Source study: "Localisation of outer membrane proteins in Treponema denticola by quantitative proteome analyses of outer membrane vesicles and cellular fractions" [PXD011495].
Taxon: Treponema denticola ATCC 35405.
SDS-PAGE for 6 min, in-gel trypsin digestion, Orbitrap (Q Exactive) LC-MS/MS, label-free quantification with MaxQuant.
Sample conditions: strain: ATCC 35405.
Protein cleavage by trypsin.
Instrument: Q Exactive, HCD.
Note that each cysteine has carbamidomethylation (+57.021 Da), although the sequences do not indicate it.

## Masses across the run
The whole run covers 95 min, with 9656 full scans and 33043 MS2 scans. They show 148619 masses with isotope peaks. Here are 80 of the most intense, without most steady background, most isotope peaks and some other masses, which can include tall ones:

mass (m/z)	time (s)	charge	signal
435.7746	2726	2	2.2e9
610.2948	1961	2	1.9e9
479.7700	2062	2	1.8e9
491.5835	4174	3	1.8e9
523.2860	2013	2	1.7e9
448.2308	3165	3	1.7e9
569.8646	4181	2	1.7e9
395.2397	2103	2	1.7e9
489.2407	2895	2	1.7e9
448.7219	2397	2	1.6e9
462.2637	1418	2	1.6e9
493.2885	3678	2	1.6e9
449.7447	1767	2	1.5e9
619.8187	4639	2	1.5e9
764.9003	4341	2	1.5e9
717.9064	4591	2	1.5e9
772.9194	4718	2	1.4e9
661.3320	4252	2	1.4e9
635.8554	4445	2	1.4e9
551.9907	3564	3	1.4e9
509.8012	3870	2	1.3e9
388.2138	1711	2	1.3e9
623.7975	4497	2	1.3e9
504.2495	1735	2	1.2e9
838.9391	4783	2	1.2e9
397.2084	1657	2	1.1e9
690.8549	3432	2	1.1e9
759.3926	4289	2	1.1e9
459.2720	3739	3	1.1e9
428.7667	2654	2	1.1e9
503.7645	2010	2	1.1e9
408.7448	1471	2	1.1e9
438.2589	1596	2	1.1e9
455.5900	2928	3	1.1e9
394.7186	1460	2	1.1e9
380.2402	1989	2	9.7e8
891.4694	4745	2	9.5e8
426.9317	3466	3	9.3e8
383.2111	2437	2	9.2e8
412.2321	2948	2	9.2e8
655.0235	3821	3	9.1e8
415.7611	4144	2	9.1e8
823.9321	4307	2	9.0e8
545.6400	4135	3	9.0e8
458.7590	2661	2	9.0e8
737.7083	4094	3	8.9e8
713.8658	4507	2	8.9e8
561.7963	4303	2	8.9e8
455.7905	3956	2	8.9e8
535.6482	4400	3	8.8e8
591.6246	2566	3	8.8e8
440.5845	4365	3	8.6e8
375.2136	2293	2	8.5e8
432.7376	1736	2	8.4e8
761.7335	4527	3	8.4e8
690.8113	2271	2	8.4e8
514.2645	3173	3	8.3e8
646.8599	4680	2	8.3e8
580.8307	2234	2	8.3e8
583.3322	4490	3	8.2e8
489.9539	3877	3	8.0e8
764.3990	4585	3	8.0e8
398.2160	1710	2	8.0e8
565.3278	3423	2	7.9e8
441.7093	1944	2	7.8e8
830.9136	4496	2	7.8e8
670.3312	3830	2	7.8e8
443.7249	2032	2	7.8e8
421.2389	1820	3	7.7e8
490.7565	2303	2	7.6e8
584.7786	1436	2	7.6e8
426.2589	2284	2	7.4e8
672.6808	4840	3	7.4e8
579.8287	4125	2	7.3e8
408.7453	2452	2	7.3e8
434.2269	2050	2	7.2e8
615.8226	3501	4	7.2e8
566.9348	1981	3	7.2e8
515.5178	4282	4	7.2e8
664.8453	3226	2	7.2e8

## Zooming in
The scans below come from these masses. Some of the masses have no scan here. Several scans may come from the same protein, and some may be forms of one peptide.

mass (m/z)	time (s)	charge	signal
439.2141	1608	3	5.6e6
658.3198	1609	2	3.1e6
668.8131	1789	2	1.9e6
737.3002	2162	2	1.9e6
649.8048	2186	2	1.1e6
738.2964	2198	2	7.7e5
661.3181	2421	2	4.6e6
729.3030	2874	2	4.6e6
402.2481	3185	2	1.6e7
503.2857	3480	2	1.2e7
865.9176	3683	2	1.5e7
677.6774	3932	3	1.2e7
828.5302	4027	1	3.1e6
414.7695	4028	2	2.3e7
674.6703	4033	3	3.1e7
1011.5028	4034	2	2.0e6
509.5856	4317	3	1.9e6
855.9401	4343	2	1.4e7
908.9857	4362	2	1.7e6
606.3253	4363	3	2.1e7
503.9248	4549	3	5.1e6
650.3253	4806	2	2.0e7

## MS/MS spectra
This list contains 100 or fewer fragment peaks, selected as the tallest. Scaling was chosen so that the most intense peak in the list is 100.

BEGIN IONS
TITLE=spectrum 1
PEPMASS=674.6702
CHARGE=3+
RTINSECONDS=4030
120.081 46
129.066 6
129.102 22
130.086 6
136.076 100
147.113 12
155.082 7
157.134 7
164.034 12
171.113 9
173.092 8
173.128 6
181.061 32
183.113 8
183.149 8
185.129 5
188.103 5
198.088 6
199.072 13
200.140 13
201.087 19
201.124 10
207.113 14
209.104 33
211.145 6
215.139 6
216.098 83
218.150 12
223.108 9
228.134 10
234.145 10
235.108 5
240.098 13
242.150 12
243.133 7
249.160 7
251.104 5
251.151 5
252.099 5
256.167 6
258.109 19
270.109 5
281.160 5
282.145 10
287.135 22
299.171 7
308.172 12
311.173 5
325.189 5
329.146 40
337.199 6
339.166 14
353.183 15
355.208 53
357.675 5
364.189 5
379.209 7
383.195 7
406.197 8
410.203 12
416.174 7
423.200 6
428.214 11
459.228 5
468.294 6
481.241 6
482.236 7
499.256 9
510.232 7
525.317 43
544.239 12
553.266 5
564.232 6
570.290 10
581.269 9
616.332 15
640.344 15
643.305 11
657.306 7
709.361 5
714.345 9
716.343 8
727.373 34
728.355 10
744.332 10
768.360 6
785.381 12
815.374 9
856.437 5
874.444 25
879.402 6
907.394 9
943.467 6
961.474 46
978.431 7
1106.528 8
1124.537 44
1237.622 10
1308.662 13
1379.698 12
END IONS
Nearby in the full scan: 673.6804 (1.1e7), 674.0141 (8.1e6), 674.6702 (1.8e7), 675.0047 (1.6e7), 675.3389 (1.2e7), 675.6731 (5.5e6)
Matches:
- SQAEQVAAIYSFSDGLHAK, 99%
Protein: Adenylate/guanylate cyclase catalytic domain protein (TDE_0401, Q73QP2)
Fragment assignments: imm(Y) 136.076, b_2 216.098, y_3 355.208, y_9 961.474, imm(F) 120.081, y_10 1124.537, y_5 525.317, int(QAE) 329.146, y_7 727.373, int(HA) 209.104, y_8 874.444, y_1-18 129.102, b_3 287.135, int(AE) 201.087, int(EQ) 258.109, y_6 640.344, int(SF-28) 207.113, y_12 1308.662, b_2-17 199.072, y_2-18 200.140, int(EQ-18) 240.098, b_8 785.381, y_2 218.150, y_13 1379.698, int(VAA) 242.150, int(GLH) 308.172, y_1 147.113, b_5 544.239, b_6 643.305, int(AEQV) 428.214, int(QV) 228.134, y_2-17 201.124, y_11 1237.622, int(VA) 171.113, int(YS-28) 223.108, b_7 714.345, int(AE-28) 173.092, y_10-18 1106.528, int(AI-28) 157.134, int(GLHA) 379.209, int(QVA) 299.171, b_4 416.174, y_3-18 337.199, y_9^2+ 481.241, b_2-18 198.088, int(AAI) 256.167, y_1-17 130.086, b_8-17 768.360, y_9-18 943.467, y_4 468.294, int(DGLH) 423.200, y_8-18 856.437, int(YS) 251.104, int(SF) 235.108, y_7^2+ 364.189, int(AI) 185.129, b_3-17 270.109, y_7-18 709.361, a_2 188.103, int(LH) 251.151

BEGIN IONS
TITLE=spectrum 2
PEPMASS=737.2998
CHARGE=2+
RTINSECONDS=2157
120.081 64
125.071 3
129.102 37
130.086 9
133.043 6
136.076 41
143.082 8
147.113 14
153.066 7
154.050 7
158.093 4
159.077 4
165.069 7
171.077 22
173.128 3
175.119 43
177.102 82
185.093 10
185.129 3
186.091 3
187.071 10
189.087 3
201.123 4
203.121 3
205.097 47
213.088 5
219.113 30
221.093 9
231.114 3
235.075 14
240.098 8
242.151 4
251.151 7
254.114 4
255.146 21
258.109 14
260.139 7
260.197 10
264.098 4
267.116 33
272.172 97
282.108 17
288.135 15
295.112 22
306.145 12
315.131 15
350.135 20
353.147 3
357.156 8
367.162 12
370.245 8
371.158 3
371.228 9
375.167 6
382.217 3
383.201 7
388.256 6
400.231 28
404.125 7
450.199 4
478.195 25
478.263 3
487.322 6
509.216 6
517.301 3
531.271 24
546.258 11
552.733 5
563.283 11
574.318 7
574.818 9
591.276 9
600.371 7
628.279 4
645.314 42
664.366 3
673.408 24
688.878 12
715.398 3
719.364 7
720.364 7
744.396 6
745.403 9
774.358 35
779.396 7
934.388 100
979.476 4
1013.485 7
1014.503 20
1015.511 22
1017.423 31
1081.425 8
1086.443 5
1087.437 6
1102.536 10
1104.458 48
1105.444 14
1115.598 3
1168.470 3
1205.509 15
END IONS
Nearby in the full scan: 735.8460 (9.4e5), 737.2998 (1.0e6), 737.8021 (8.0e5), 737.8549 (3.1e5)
Matches:
- GFTSM(+15.99)CENMQPR, 99%
Protein: Adenylate/guanylate cyclase catalytic domain protein (TDE_0401, Q73QP2)
Fragment assignments: y_7 934.388, y_2 272.172, a_2 177.102, imm(F) 120.081, y_9-64 1104.458, b_2 205.097, y_1 175.119, y_5 645.314, y_6 774.358, y_8-64 1017.423, y_3 400.231, y_4 531.271, int(TS-18) 171.077, y_2-17 255.146, b_3-18 288.135, y_10-64 1205.509, int(SM(+15.99)) 235.075, b_3 306.145, y_8 1081.425, int(CEN) 404.125, y_3-17 383.201, b_4-18 375.167, imm(C(cam)) 133.043, y_1-17 158.093, y_3-18 382.217, int(TS) 189.087

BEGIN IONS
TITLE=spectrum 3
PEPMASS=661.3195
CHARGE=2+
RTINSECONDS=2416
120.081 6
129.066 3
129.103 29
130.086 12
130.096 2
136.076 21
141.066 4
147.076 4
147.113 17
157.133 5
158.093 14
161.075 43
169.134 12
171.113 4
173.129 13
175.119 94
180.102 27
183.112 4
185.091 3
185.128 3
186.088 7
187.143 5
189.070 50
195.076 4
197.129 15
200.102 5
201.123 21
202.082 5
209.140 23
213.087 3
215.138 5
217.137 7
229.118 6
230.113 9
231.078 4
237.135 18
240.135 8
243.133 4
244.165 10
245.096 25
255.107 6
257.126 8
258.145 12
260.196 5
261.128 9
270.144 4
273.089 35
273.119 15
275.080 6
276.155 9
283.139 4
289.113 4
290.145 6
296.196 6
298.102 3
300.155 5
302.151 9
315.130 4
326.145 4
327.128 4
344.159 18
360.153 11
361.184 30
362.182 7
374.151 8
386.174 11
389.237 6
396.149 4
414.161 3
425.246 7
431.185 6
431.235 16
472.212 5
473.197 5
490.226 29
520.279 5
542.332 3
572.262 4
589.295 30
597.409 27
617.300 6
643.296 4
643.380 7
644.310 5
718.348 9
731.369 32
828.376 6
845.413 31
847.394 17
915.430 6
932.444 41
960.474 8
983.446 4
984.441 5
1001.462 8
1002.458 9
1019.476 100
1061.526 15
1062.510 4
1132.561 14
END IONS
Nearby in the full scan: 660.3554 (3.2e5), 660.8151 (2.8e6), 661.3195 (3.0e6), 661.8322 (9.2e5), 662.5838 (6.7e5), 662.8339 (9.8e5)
Matches:
- GMISSNAAVEADR picked at isotope +1, 99%
Protein: Adenylate/guanylate cyclase catalytic domain protein (TDE_0401, Q73QP2)
Fragment assignments: y_10 1019.476, y_1 175.119, b_2 189.070, a_2 161.075, y_9 932.444, y_7 731.369, y_8 845.413, y_3 361.184, y_5 589.295, y_4 490.226, int(IS) 201.123, y_3-17 344.159, y_2-17 273.119, y_1-17 158.093, y_11 1132.561, int(IS-28) 173.129, int(SSNA) 360.153, y_10-17 1002.458, b_3 302.151, y_10-18 1001.462, int(NAA) 257.126, int(NA) 186.088, y_2 290.145, int(VE) 229.118, int(SN) 202.082, int(AVE) 300.155, y_4-18 472.212, y_4-17 473.197, y_5-17 572.262, int(SSN) 289.113, int(AV) 171.113, int(IS-18) 183.112

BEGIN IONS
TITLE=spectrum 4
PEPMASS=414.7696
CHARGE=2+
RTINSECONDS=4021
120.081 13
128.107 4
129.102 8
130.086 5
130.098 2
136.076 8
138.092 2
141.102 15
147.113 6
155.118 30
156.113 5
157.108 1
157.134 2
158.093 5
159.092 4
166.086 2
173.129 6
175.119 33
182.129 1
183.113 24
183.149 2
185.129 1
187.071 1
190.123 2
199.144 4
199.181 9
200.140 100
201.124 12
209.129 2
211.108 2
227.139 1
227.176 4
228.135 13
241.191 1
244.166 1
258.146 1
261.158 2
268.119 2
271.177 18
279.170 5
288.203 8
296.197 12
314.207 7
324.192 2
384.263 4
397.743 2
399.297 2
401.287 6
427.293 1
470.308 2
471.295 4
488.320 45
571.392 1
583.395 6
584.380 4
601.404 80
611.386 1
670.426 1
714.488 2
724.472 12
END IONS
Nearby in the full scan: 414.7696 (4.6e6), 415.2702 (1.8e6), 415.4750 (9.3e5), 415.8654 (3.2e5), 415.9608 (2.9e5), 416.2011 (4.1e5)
Matches:
- NIISLIR, 99%
Protein: Adenylate/guanylate cyclase catalytic domain protein (TDE_0401, Q73QP2)
Fragment assignments: a_2 200.140, y_5 601.404, y_4 488.320, y_1 175.119, int(IS-18) 183.113, y_2-17 271.177, b_2 228.135, int(IIS-18) 296.197, int(IS) 201.124, int(II-28) 199.181, y_2 288.203, int(IIS) 314.207, int(IS-28) 173.129, y_3 401.287, y_5-18 583.395, y_1-17 158.093, y_3-17 384.263, int(II) 227.176, y_4-17 471.295, y_5-17 584.380, b_3-17 324.192, b_2-17 211.108, y_6 714.488, y_4-18 470.308, int(IISL) 427.293, y_1-18 157.108

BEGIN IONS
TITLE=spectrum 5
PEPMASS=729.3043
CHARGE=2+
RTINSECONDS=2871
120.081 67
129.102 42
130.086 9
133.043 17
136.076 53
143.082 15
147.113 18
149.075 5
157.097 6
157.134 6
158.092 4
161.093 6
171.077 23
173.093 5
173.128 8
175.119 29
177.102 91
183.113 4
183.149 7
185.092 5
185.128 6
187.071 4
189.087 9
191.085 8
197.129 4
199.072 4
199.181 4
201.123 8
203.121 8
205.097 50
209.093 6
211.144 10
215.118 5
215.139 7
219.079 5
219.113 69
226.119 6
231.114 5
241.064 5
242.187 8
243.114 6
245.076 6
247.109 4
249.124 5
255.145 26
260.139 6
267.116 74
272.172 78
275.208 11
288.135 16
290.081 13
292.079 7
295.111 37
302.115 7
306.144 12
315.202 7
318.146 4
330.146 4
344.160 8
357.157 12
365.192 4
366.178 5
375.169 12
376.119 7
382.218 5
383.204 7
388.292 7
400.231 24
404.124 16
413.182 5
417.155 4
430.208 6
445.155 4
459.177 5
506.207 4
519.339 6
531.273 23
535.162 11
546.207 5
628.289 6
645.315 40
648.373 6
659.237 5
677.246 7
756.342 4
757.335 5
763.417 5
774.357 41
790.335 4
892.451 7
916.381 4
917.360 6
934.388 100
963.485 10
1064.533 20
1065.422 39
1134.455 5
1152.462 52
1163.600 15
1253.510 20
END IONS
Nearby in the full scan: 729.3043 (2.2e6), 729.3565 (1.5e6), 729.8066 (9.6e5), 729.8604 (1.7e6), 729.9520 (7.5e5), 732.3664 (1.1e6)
Relative to scan 2, this peptide measures about 15.99 Da lighter. The peaks in common include scan 2's b_3, y_1, y_2, y_3, y_4, y_5, y_6 and y_7. Moved by the same mass: that scan's y_8 to 1065.422.
Matches:
- GFTSMCENMQPR, 99%
Protein: Adenylate/guanylate cyclase catalytic domain protein (TDE_0401, Q73QP2)
Fragment assignments: y_7 934.388, a_2 177.102, y_2 272.172, imm(F) 120.081, y_9 1152.462, b_2 205.097, y_6 774.357, y_5 645.315, y_8 1065.422, y_1 175.119, y_2-17 255.145, y_3 400.231, y_4 531.273, int(TS-18) 171.077, y_10 1253.510, imm(C(cam)) 133.043, b_3-18 288.135, int(CEN) 404.124, int(CE) 290.081, b_4-18 375.169, int(MQP) 357.157, b_3 306.144, int(MCEN) 535.162, int(TS) 189.087, int(SM-28) 191.085, y_3-17 383.204, int(MC) 292.079, y_7-17 917.360, int(QP) 226.119, y_5-17 628.289, int(TS-28) 161.093, y_3-18 382.218, int(SM) 219.079, y_9-18 1134.455, int(FT-18) 231.114, y_6-17 757.335, int(FT) 249.124, y_1-17 158.092, b_5-18 506.207, y_7-18 916.381, y_6-18 756.342

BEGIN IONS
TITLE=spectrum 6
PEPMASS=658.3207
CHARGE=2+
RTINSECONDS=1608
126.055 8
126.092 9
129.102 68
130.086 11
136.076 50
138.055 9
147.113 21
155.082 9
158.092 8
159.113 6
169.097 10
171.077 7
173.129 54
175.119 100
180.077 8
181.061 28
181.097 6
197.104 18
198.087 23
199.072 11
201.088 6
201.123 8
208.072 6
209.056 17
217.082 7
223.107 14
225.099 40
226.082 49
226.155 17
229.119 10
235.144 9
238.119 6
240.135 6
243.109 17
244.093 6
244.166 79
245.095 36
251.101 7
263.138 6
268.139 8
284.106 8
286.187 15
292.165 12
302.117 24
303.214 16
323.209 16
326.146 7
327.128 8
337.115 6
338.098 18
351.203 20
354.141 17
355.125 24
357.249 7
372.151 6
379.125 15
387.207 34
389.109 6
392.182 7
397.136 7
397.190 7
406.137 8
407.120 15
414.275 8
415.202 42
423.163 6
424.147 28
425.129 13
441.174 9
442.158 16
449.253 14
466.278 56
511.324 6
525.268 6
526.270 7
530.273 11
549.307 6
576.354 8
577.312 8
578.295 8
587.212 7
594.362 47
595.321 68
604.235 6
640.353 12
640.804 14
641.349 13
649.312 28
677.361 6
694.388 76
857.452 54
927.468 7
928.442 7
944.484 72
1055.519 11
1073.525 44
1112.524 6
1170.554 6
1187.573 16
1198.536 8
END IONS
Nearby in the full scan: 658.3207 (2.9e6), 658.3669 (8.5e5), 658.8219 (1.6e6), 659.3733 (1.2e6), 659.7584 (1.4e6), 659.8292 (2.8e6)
Matches:
- QNESYVEYKR, 99%
Protein: Adenylate/guanylate cyclase catalytic domain protein (TDE_0401, Q73QP2)
Fragment assignments: y_1 175.119, y_5 694.388, y_7 944.484, y_4 595.321, y_3 466.278, y_6 857.452, imm(Y) 136.076, b_2-17 226.082, y_8 1073.525, b_2-18 225.099, p-18^2+ 649.312, b_3-17 355.125, b_3-18 354.141, b_2 243.109, b_4-17 442.158, y_9 1187.573, y_2 303.214, y_2-17 286.187, int(SY-28) 223.107, y_3-17 449.253, int(YK) 292.165, y_8-18 1055.519, int(ES-18) 199.072, int(VE) 229.119, b_4-18 441.174, int(YV-28) 235.144, int(VE-28) 201.123, y_1-17 158.092, y_4-18 577.312, y_4-17 578.295, int(SY) 251.101, int(ES) 217.082, int(YVE) 392.182, int(NE) 244.093, y_9-17 1170.554, b_5-18 604.235, y_5-17 677.361, b_3 372.151, int(YV) 263.138

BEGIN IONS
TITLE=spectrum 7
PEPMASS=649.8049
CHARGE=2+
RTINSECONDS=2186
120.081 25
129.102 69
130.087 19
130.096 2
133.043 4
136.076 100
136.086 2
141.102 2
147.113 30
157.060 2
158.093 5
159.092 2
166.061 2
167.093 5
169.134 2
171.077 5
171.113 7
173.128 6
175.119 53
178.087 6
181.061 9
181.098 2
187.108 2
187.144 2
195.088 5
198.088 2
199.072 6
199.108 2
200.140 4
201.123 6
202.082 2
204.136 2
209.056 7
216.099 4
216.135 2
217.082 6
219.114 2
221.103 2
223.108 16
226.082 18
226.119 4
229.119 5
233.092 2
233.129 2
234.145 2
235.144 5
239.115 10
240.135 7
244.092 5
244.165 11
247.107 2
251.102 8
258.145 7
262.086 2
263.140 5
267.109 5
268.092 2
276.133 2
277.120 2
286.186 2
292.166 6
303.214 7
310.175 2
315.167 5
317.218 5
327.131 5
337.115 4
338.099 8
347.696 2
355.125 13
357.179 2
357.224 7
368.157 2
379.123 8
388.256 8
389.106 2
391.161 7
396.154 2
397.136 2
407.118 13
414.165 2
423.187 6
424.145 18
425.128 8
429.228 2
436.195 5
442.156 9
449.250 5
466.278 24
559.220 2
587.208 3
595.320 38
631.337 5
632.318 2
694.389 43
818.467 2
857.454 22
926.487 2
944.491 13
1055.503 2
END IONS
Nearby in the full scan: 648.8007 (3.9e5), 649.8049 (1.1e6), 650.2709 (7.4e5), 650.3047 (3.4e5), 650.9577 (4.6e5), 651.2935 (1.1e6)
Compared with scan 6, this peptide measures about 17.03 Da lighter. The peaks in common include that scan's y_1, y_2, y_3, y_4, y_5, y_6 and y_7. Shifted by that mass: that scan's b_2 to 226.082, b_3 to 355.125.
Matches:
- (-17.03)-QNESYVEYKR, 99%
Protein: Adenylate/guanylate cyclase catalytic domain protein (TDE_0401, Q73QP2)
Fragment assignments: imm(Y) 136.076, y_1 175.119, y_5 694.389, y_4 595.320, y_3 466.278, y_6 857.454, b_2 226.082, b_4-18 424.145, int(SY-28) 223.108, b_3 355.125, y_7 944.491, b_4 442.156, b_3-17 338.099, b_4-17 425.128, int(SY) 251.102, y_2 303.214, b_2-17 209.056, int(ES-18) 199.072, int(VE-28) 201.123, int(YK) 292.166, int(ES) 217.082, y_1-17 158.093, y_3-17 449.250, int(VE) 229.119, int(YV) 263.140, int(NE) 244.092, a_3 327.131, int(YV-28) 235.144, b_3-18 337.115, int(NE-28) 216.099, b_5-18 587.208, int(SY-18) 233.092, y_2-17 286.186, a_2 198.088, y_6^2+ 429.228, y_5^2+ 347.696, a_4 414.165

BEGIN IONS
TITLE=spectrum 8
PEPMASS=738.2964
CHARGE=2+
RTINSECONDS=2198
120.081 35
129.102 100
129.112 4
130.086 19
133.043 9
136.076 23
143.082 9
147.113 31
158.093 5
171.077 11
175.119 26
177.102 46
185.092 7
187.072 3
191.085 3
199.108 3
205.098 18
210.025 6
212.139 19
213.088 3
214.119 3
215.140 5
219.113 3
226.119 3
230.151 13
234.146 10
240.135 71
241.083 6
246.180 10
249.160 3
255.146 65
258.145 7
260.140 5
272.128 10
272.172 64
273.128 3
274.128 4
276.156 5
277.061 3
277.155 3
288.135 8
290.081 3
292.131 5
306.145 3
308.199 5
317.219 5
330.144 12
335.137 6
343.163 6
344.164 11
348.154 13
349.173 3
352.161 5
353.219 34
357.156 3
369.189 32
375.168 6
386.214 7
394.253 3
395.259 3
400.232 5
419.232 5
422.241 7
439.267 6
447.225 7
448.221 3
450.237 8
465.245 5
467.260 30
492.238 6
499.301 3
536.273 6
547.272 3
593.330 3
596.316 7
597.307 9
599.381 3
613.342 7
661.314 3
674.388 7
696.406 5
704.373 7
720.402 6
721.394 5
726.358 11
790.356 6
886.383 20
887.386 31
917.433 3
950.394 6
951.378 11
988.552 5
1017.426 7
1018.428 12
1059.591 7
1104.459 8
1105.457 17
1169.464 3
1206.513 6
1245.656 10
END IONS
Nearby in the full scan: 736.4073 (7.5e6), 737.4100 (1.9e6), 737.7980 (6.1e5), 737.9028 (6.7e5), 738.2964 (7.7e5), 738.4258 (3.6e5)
Matches:
- GFTSMCENM(+15.99)QPR picked at isotope +2, 85%
- GFTSMCEN(+0.98)M(+15.99)QPR picked at isotope +1, 5%
The extra dalton could be deamidation or an isotope peak.
Protein: Adenylate/guanylate cyclase catalytic domain protein (TDE_0401, Q73QP2)
Fragment assignments for the first candidate: y_2-17 255.146, y_2 272.172, a_2 177.102, imm(F) 120.081, y_7-64 isotope 887.386, y_1 175.119, y_7-64 886.383, b_2 205.098, y_9-64 isotope 1105.457, y_8-64 isotope 1018.428, y_6-64 726.358, imm(C(cam)) 133.043, y_9-64 1104.459, b_3-18 288.135, y_8-64 1017.426, y_7 950.394, y_6 790.356, b_4-18 375.168, y_1-17 158.093, y_3 400.232, imm(R) 129.112, b_3 306.145, y_4 547.272, y_5 661.314

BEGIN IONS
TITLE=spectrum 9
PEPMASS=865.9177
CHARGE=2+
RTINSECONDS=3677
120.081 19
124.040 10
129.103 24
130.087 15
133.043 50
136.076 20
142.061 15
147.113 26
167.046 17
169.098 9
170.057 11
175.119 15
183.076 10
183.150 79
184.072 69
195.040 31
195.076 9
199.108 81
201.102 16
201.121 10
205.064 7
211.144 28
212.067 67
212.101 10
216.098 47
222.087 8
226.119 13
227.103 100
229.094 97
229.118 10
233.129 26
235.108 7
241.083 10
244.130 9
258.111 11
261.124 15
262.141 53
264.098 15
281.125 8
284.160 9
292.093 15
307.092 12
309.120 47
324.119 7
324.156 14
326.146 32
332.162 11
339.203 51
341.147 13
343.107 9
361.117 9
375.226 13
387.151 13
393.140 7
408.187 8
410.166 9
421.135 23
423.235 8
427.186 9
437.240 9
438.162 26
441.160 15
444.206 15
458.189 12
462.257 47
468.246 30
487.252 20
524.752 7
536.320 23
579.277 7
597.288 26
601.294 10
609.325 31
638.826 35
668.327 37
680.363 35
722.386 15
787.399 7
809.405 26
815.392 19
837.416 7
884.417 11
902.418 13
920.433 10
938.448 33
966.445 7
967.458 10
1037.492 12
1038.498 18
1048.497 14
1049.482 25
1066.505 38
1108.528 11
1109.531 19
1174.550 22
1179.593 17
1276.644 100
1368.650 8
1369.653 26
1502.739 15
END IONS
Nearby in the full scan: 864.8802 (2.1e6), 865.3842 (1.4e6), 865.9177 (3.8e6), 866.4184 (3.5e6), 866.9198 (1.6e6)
Matches:
- NNPEPIQEEAFSIDK, 99%
Protein: Adenylate/guanylate cyclase catalytic domain protein (TDE_0401, Q73QP2)
Fragment assignments: y_11 1276.644, b_2 229.094, b_2-17 212.067, y_2 262.141, int(PIQ) 339.203, b_3-17 309.120, y_4 462.257, y_9 1066.505, int(PIQEEA) 668.327, y_6 680.363, y_11^2+ 638.826, y_8 938.448, b_3 326.146, y_5 609.325, int(EPIQ) 468.246, int(PIQEE) 597.288, y_1 147.113, b_4-17 438.162, y_7 809.405, y_9-17 1049.482, y_1-18 129.103, imm(F) 120.081, y_10 1179.593, y_13 1502.739, y_1-17 130.087, int(PEP) 324.156, y_9-18 1048.497, y_3 375.226, int(NPE) 341.147, int(QEE) 387.151, int(QEEA) 458.189, y_8-18 920.433, y_2-18 244.130, int(PEPI) 437.240, y_9-18^2+ 524.752

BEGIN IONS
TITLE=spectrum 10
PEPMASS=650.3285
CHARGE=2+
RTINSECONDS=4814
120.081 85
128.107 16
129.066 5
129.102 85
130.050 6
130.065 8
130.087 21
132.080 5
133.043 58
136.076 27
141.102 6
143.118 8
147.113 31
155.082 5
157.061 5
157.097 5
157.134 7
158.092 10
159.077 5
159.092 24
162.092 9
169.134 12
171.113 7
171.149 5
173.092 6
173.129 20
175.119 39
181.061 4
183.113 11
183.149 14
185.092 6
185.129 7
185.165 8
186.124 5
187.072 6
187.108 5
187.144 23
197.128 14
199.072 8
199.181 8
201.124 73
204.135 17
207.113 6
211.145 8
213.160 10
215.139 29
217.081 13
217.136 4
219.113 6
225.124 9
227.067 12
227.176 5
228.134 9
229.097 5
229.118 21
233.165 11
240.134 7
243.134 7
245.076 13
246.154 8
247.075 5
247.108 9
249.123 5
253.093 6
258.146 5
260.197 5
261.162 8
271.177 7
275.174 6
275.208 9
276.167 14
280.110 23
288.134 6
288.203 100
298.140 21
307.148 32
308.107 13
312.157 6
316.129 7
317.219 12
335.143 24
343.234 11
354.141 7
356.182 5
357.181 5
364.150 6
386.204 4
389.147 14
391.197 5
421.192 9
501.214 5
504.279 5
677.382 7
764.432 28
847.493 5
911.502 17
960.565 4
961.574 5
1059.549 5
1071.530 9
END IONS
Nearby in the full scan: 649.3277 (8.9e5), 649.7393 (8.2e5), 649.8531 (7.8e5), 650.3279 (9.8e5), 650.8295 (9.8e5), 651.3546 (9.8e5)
Matches:
- DLCFLFTDIR, 90%
Protein: Adenylate/guanylate cyclase catalytic domain protein (TDE_0401, Q73QP2)
Fragment assignments: y_2 288.203, imm(F) 120.081, a_2 201.124, imm(C(cam)) 133.043, y_1 175.119, y_6 764.432, b_2 229.118, y_7 911.502, b_3 389.147, y_1-17 158.092, y_8 1071.530, int(LCF) 421.192, y_2-17 271.177, int(FTD) 364.150, y_4 504.279, y_3-17 386.204

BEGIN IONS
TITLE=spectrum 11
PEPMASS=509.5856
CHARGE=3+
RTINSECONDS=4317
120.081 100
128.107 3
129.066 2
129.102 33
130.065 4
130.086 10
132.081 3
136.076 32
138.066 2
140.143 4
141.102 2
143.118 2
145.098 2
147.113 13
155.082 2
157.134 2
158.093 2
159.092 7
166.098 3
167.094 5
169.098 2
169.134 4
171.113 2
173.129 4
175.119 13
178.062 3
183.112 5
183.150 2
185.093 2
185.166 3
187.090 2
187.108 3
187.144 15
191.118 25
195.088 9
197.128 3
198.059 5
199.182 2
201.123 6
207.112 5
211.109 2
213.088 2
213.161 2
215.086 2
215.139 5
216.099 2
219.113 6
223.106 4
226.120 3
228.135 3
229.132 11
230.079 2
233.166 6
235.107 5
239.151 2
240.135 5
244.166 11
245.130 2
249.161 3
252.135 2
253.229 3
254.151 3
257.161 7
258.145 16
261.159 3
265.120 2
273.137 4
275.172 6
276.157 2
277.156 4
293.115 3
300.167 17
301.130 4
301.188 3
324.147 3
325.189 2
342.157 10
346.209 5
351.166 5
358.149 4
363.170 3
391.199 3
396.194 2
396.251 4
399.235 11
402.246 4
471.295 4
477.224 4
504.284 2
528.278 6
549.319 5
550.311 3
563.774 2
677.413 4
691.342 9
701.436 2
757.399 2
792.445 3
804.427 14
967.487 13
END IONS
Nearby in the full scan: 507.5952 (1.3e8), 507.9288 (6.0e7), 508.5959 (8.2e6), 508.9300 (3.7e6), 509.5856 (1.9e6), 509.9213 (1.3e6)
Matches: none found

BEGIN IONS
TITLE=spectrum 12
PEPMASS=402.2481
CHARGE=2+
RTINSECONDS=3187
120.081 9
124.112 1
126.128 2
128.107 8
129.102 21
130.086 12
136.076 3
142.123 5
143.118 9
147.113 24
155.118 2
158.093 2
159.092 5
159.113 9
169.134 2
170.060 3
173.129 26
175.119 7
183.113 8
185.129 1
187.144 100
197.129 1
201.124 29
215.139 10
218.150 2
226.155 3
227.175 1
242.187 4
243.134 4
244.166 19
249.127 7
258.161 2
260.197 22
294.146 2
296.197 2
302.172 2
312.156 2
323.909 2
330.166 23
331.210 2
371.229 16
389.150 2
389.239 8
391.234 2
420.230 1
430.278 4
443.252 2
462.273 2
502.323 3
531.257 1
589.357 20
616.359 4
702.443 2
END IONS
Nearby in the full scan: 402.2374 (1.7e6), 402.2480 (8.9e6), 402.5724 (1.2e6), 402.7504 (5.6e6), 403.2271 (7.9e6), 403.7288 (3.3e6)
Matches:
- TLSIELK, 99%
Protein: Adenylate/guanylate cyclase catalytic domain protein (TDE_0401, Q73QP2)
Fragment assignments: a_2 187.144, int(LS) 201.124, int(LS-28) 173.129, y_1 147.113, int(SIE) 330.166, y_2 260.197, y_1-18 129.102, y_5 589.357, y_3-18 371.229, y_1-17 130.086, b_2 215.139, y_3 389.239, int(LS-18) 183.113, y_2-18 242.187, int(IE) 243.134, y_4 502.323, int(LSIE) 443.252, b_3 302.172, int(SIE-18) 312.156, y_6 702.443, b_2-18 197.129

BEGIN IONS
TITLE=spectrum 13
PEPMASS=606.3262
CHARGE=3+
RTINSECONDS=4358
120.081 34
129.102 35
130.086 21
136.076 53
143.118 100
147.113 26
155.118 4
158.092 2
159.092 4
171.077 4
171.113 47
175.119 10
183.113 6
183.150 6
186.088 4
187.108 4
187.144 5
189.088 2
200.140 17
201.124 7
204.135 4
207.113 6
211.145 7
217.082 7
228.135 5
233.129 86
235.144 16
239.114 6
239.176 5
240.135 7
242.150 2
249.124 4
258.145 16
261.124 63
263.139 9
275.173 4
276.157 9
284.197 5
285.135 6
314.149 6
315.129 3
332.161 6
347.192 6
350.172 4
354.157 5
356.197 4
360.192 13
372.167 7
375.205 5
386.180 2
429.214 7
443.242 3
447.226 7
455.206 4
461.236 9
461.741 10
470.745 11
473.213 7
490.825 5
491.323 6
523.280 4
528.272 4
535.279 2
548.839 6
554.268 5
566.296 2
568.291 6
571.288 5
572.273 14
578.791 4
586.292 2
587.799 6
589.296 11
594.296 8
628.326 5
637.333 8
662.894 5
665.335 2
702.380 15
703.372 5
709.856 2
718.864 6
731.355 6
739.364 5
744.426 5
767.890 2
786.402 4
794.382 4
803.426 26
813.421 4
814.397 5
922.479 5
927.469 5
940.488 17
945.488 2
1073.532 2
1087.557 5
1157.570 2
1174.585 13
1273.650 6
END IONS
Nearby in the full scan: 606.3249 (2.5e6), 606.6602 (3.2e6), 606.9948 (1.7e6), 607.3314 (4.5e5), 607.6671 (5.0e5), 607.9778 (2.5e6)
Matches:
- GILPYVSFHTIQNAEK, 99%
Protein: Adenylate/guanylate cyclase catalytic domain protein (TDE_0401, Q73QP2)
Fragment assignments: a_2 143.118, int(PY-28) 233.129, int(PY) 261.124, imm(Y) 136.076, b_2 171.113, y_1-18 129.102, imm(F) 120.081, y_7 803.426, y_1 147.113, y_1-17 130.086, y_8 940.488, y_2-18 258.145, int(YV-28) 235.144, y_6 702.380, y_5-17 572.273, int(PYV) 360.192, y_10 1174.585, y_5 589.296, y_8^2+ 470.745, y_8-18^2+ 461.741, y_4 461.236, y_2 276.157, int(YV) 263.139, int(PYVSF) 594.296, y_11^2+ 637.333, int(SFH) 372.167, int(LP) 211.145, int(SFHT) 473.213, int(PYVS) 447.226, int(PYVSFH) 731.355, int(LP-28) 183.150, y_10^2+ 587.799, y_12^2+ 718.864, y_3 347.192, int(HT) 239.114, int(QNA) 314.149, int(FH) 285.135, y_11 1273.650, int(YVS-18) 332.161, b_3 284.197, y_9 1087.557, int(SFH-18) 354.157, y_5-18 571.288, y_8-18 922.479, y_11-18^2+ 628.326, y_10-18^2+ 578.791, int(YVS) 350.172, int(NA) 186.088, int(VS) 187.108, y_7-17 786.402, int(NAE) 315.129, y_9-18^2+ 535.279, int(NA-28) 158.092, y_12-18^2+ 709.856, y_10-17 1157.570, int(FHT) 386.180, int(IQ) 242.150

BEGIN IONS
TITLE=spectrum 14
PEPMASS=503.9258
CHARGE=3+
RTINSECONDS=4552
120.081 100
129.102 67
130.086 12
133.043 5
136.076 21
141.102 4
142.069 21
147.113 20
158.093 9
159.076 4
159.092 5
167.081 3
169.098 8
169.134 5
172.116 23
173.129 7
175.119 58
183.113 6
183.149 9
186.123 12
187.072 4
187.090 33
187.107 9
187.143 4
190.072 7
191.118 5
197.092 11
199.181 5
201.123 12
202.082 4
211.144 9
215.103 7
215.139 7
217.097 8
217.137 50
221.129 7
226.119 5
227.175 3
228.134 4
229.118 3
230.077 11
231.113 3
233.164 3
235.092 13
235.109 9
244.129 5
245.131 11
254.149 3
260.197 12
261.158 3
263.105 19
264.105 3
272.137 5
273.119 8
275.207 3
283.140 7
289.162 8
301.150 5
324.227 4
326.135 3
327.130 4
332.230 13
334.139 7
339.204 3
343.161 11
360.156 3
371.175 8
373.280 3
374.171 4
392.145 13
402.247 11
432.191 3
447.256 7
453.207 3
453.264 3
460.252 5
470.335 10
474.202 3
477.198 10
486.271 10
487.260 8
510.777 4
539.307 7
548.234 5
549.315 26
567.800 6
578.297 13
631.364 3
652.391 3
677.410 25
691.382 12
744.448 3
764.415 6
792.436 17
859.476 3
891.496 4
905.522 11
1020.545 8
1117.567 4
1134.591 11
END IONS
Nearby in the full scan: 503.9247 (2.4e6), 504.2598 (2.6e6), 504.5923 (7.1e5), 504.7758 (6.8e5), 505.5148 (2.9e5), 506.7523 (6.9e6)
Matches:
- MMINDLDKFLNR, 99%
Protein: Adenylate/guanylate cyclase catalytic domain protein (TDE_0401, Q73QP2)
Fragment assignments: imm(F) 120.081, y_1 175.119, y_4 549.315, y_5 677.410, y_6 792.436, a_2 235.092, int(IND) 343.161, y_3 402.247, y_7 905.522, y_9 1134.591, y_1-17 158.093, y_8 1020.545, y_2 289.162, y_9^2+ 567.800, y_2-17 272.137, y_8^2+ 510.777, y_9-17 1117.567, y_5^2+ 339.204, y_7^2+ 453.264, int(MIND) 474.202

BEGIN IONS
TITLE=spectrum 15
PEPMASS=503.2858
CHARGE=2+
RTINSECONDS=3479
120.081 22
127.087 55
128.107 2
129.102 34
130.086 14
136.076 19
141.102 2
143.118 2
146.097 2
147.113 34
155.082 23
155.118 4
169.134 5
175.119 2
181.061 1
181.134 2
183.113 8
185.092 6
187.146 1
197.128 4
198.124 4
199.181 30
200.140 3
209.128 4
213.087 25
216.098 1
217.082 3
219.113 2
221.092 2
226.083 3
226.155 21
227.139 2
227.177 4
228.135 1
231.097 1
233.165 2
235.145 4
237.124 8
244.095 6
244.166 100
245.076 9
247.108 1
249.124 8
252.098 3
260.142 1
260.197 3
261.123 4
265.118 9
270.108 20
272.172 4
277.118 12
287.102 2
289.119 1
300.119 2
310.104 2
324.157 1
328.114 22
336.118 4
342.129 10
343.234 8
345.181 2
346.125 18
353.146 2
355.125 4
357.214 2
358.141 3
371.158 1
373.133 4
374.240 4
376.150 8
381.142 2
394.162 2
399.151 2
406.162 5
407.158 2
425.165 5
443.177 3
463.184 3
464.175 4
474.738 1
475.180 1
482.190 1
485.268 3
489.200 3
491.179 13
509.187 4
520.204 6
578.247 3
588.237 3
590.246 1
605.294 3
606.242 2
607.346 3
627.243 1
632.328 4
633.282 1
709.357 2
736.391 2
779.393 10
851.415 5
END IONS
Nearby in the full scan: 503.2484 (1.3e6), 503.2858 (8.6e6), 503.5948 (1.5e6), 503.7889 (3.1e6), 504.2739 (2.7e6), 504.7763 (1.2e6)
Matches:
- LIFEENIK, 98%
Protein: Adenylate/guanylate cyclase catalytic domain protein (TDE_0401, Q73QP2)
Fragment assignments: y_1-18 129.102, y_1 147.113, a_2 199.181, imm(F) 120.081, y_1-17 130.086, y_6 779.393, b_5 632.328, b_3 374.240, b_2 227.177, y_2 260.197, y_3-17 357.214

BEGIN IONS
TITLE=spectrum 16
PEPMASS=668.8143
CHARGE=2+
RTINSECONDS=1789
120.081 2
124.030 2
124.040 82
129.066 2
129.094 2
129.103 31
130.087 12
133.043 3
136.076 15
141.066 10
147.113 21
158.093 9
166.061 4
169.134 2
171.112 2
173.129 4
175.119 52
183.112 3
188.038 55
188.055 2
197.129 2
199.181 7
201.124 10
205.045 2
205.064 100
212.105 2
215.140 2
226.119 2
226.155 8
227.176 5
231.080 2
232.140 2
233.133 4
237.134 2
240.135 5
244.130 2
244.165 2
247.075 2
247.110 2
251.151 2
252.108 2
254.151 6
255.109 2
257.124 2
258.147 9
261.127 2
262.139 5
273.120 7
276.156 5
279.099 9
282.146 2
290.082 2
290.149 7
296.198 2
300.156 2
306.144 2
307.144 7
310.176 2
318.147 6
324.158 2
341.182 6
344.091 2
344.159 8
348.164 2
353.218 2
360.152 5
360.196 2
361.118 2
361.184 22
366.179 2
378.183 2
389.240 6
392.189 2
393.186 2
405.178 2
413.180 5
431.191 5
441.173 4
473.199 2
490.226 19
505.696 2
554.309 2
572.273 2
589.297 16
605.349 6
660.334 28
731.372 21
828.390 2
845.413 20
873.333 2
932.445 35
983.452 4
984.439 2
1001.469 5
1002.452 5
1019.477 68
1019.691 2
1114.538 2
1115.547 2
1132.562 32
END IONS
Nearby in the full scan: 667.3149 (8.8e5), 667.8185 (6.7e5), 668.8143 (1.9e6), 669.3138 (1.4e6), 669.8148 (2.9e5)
Matches:
- GM(+15.99)ISSNAAVEADR, 99%
Protein: Adenylate/guanylate cyclase catalytic domain protein (TDE_0401, Q73QP2)
Fragment assignments: b_2 205.064, y_10 1019.477, y_1 175.119, y_9 932.445, y_11 1132.562, y_6 660.334, y_3 361.184, y_7 731.372, y_8 845.413, y_4 490.226, y_5 589.297, int(IS) 201.124, b_2-64 141.066, y_1-17 158.093, y_3-17 344.159, y_2-17 273.120, y_2 290.149, b_3 318.147, b_4-64 341.182, b_3-64 254.151, int(SSNA) 360.152, y_10-17 1002.452, y_10-18 1001.469, int(IS-28) 173.129, int(M(+15.99)I-28) 233.133, int(IS-18) 183.112, y_4-17 473.199, y_8-17 828.390, int(M(+15.99)I) 261.127, int(AV) 171.112, b_4 405.178, int(NAA) 257.124, int(AVE-18) 282.146, int(AVE) 300.156, y_5-17 572.273

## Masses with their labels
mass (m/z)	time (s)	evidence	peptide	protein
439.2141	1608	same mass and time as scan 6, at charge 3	QNESYVEYKR	Adenylate/guanylate cyclase catalytic domain protein (Q73QP2)
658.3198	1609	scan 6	QNESYVEYKR	Adenylate/guanylate cyclase catalytic domain protein (Q73QP2)
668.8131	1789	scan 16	GM(+15.99)ISSNAAVEADR	Adenylate/guanylate cyclase catalytic domain protein (Q73QP2)
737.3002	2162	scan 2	GFTSM(+15.99)CENMQPR	Adenylate/guanylate cyclase catalytic domain protein (Q73QP2)
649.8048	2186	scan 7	(-17.03)-QNESYVEYKR	Adenylate/guanylate cyclase catalytic domain protein (Q73QP2)
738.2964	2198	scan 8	GFTSMCENM(+15.99)QPR picked at isotope +2	Adenylate/guanylate cyclase catalytic domain protein (Q73QP2)
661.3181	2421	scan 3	GMISSNAAVEADR picked at isotope +1	Adenylate/guanylate cyclase catalytic domain protein (Q73QP2)
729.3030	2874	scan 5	GFTSMCENMQPR	Adenylate/guanylate cyclase catalytic domain protein (Q73QP2)
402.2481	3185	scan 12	TLSIELK	Adenylate/guanylate cyclase catalytic domain protein (Q73QP2)
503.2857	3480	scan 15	LIFEENIK	Adenylate/guanylate cyclase catalytic domain protein (Q73QP2)
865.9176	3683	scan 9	NNPEPIQEEAFSIDK	Adenylate/guanylate cyclase catalytic domain protein (Q73QP2)
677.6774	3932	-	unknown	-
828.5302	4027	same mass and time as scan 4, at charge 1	NIISLIR	Adenylate/guanylate cyclase catalytic domain protein (Q73QP2)
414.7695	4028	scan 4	NIISLIR	Adenylate/guanylate cyclase catalytic domain protein (Q73QP2)
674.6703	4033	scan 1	SQAEQVAAIYSFSDGLHAK	Adenylate/guanylate cyclase catalytic domain protein (Q73QP2)
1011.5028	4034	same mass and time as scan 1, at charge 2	SQAEQVAAIYSFSDGLHAK	Adenylate/guanylate cyclase catalytic domain protein (Q73QP2)
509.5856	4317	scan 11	unknown	-
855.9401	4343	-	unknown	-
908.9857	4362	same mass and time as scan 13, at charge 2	GILPYVSFHTIQNAEK	Adenylate/guanylate cyclase catalytic domain protein (Q73QP2)
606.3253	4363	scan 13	GILPYVSFHTIQNAEK	Adenylate/guanylate cyclase catalytic domain protein (Q73QP2)
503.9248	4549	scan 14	MMINDLDKFLNR	Adenylate/guanylate cyclase catalytic domain protein (Q73QP2)
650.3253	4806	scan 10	DLCFLFTDIR	Adenylate/guanylate cyclase catalytic domain protein (Q73QP2)

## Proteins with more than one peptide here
- Scans 1, 2, 3, 4, 5, 6, 7, 8, 9, 10, 12, 13, 14, 15 and 16: 11 peptides of Adenylate/guanylate cyclase catalytic domain protein (TDE_0401, Q73QP2). These scans cover residues 1-12, 166-175, 205-219, 278-296, 477-497, 504-533 and 543-564 of its 797 residues.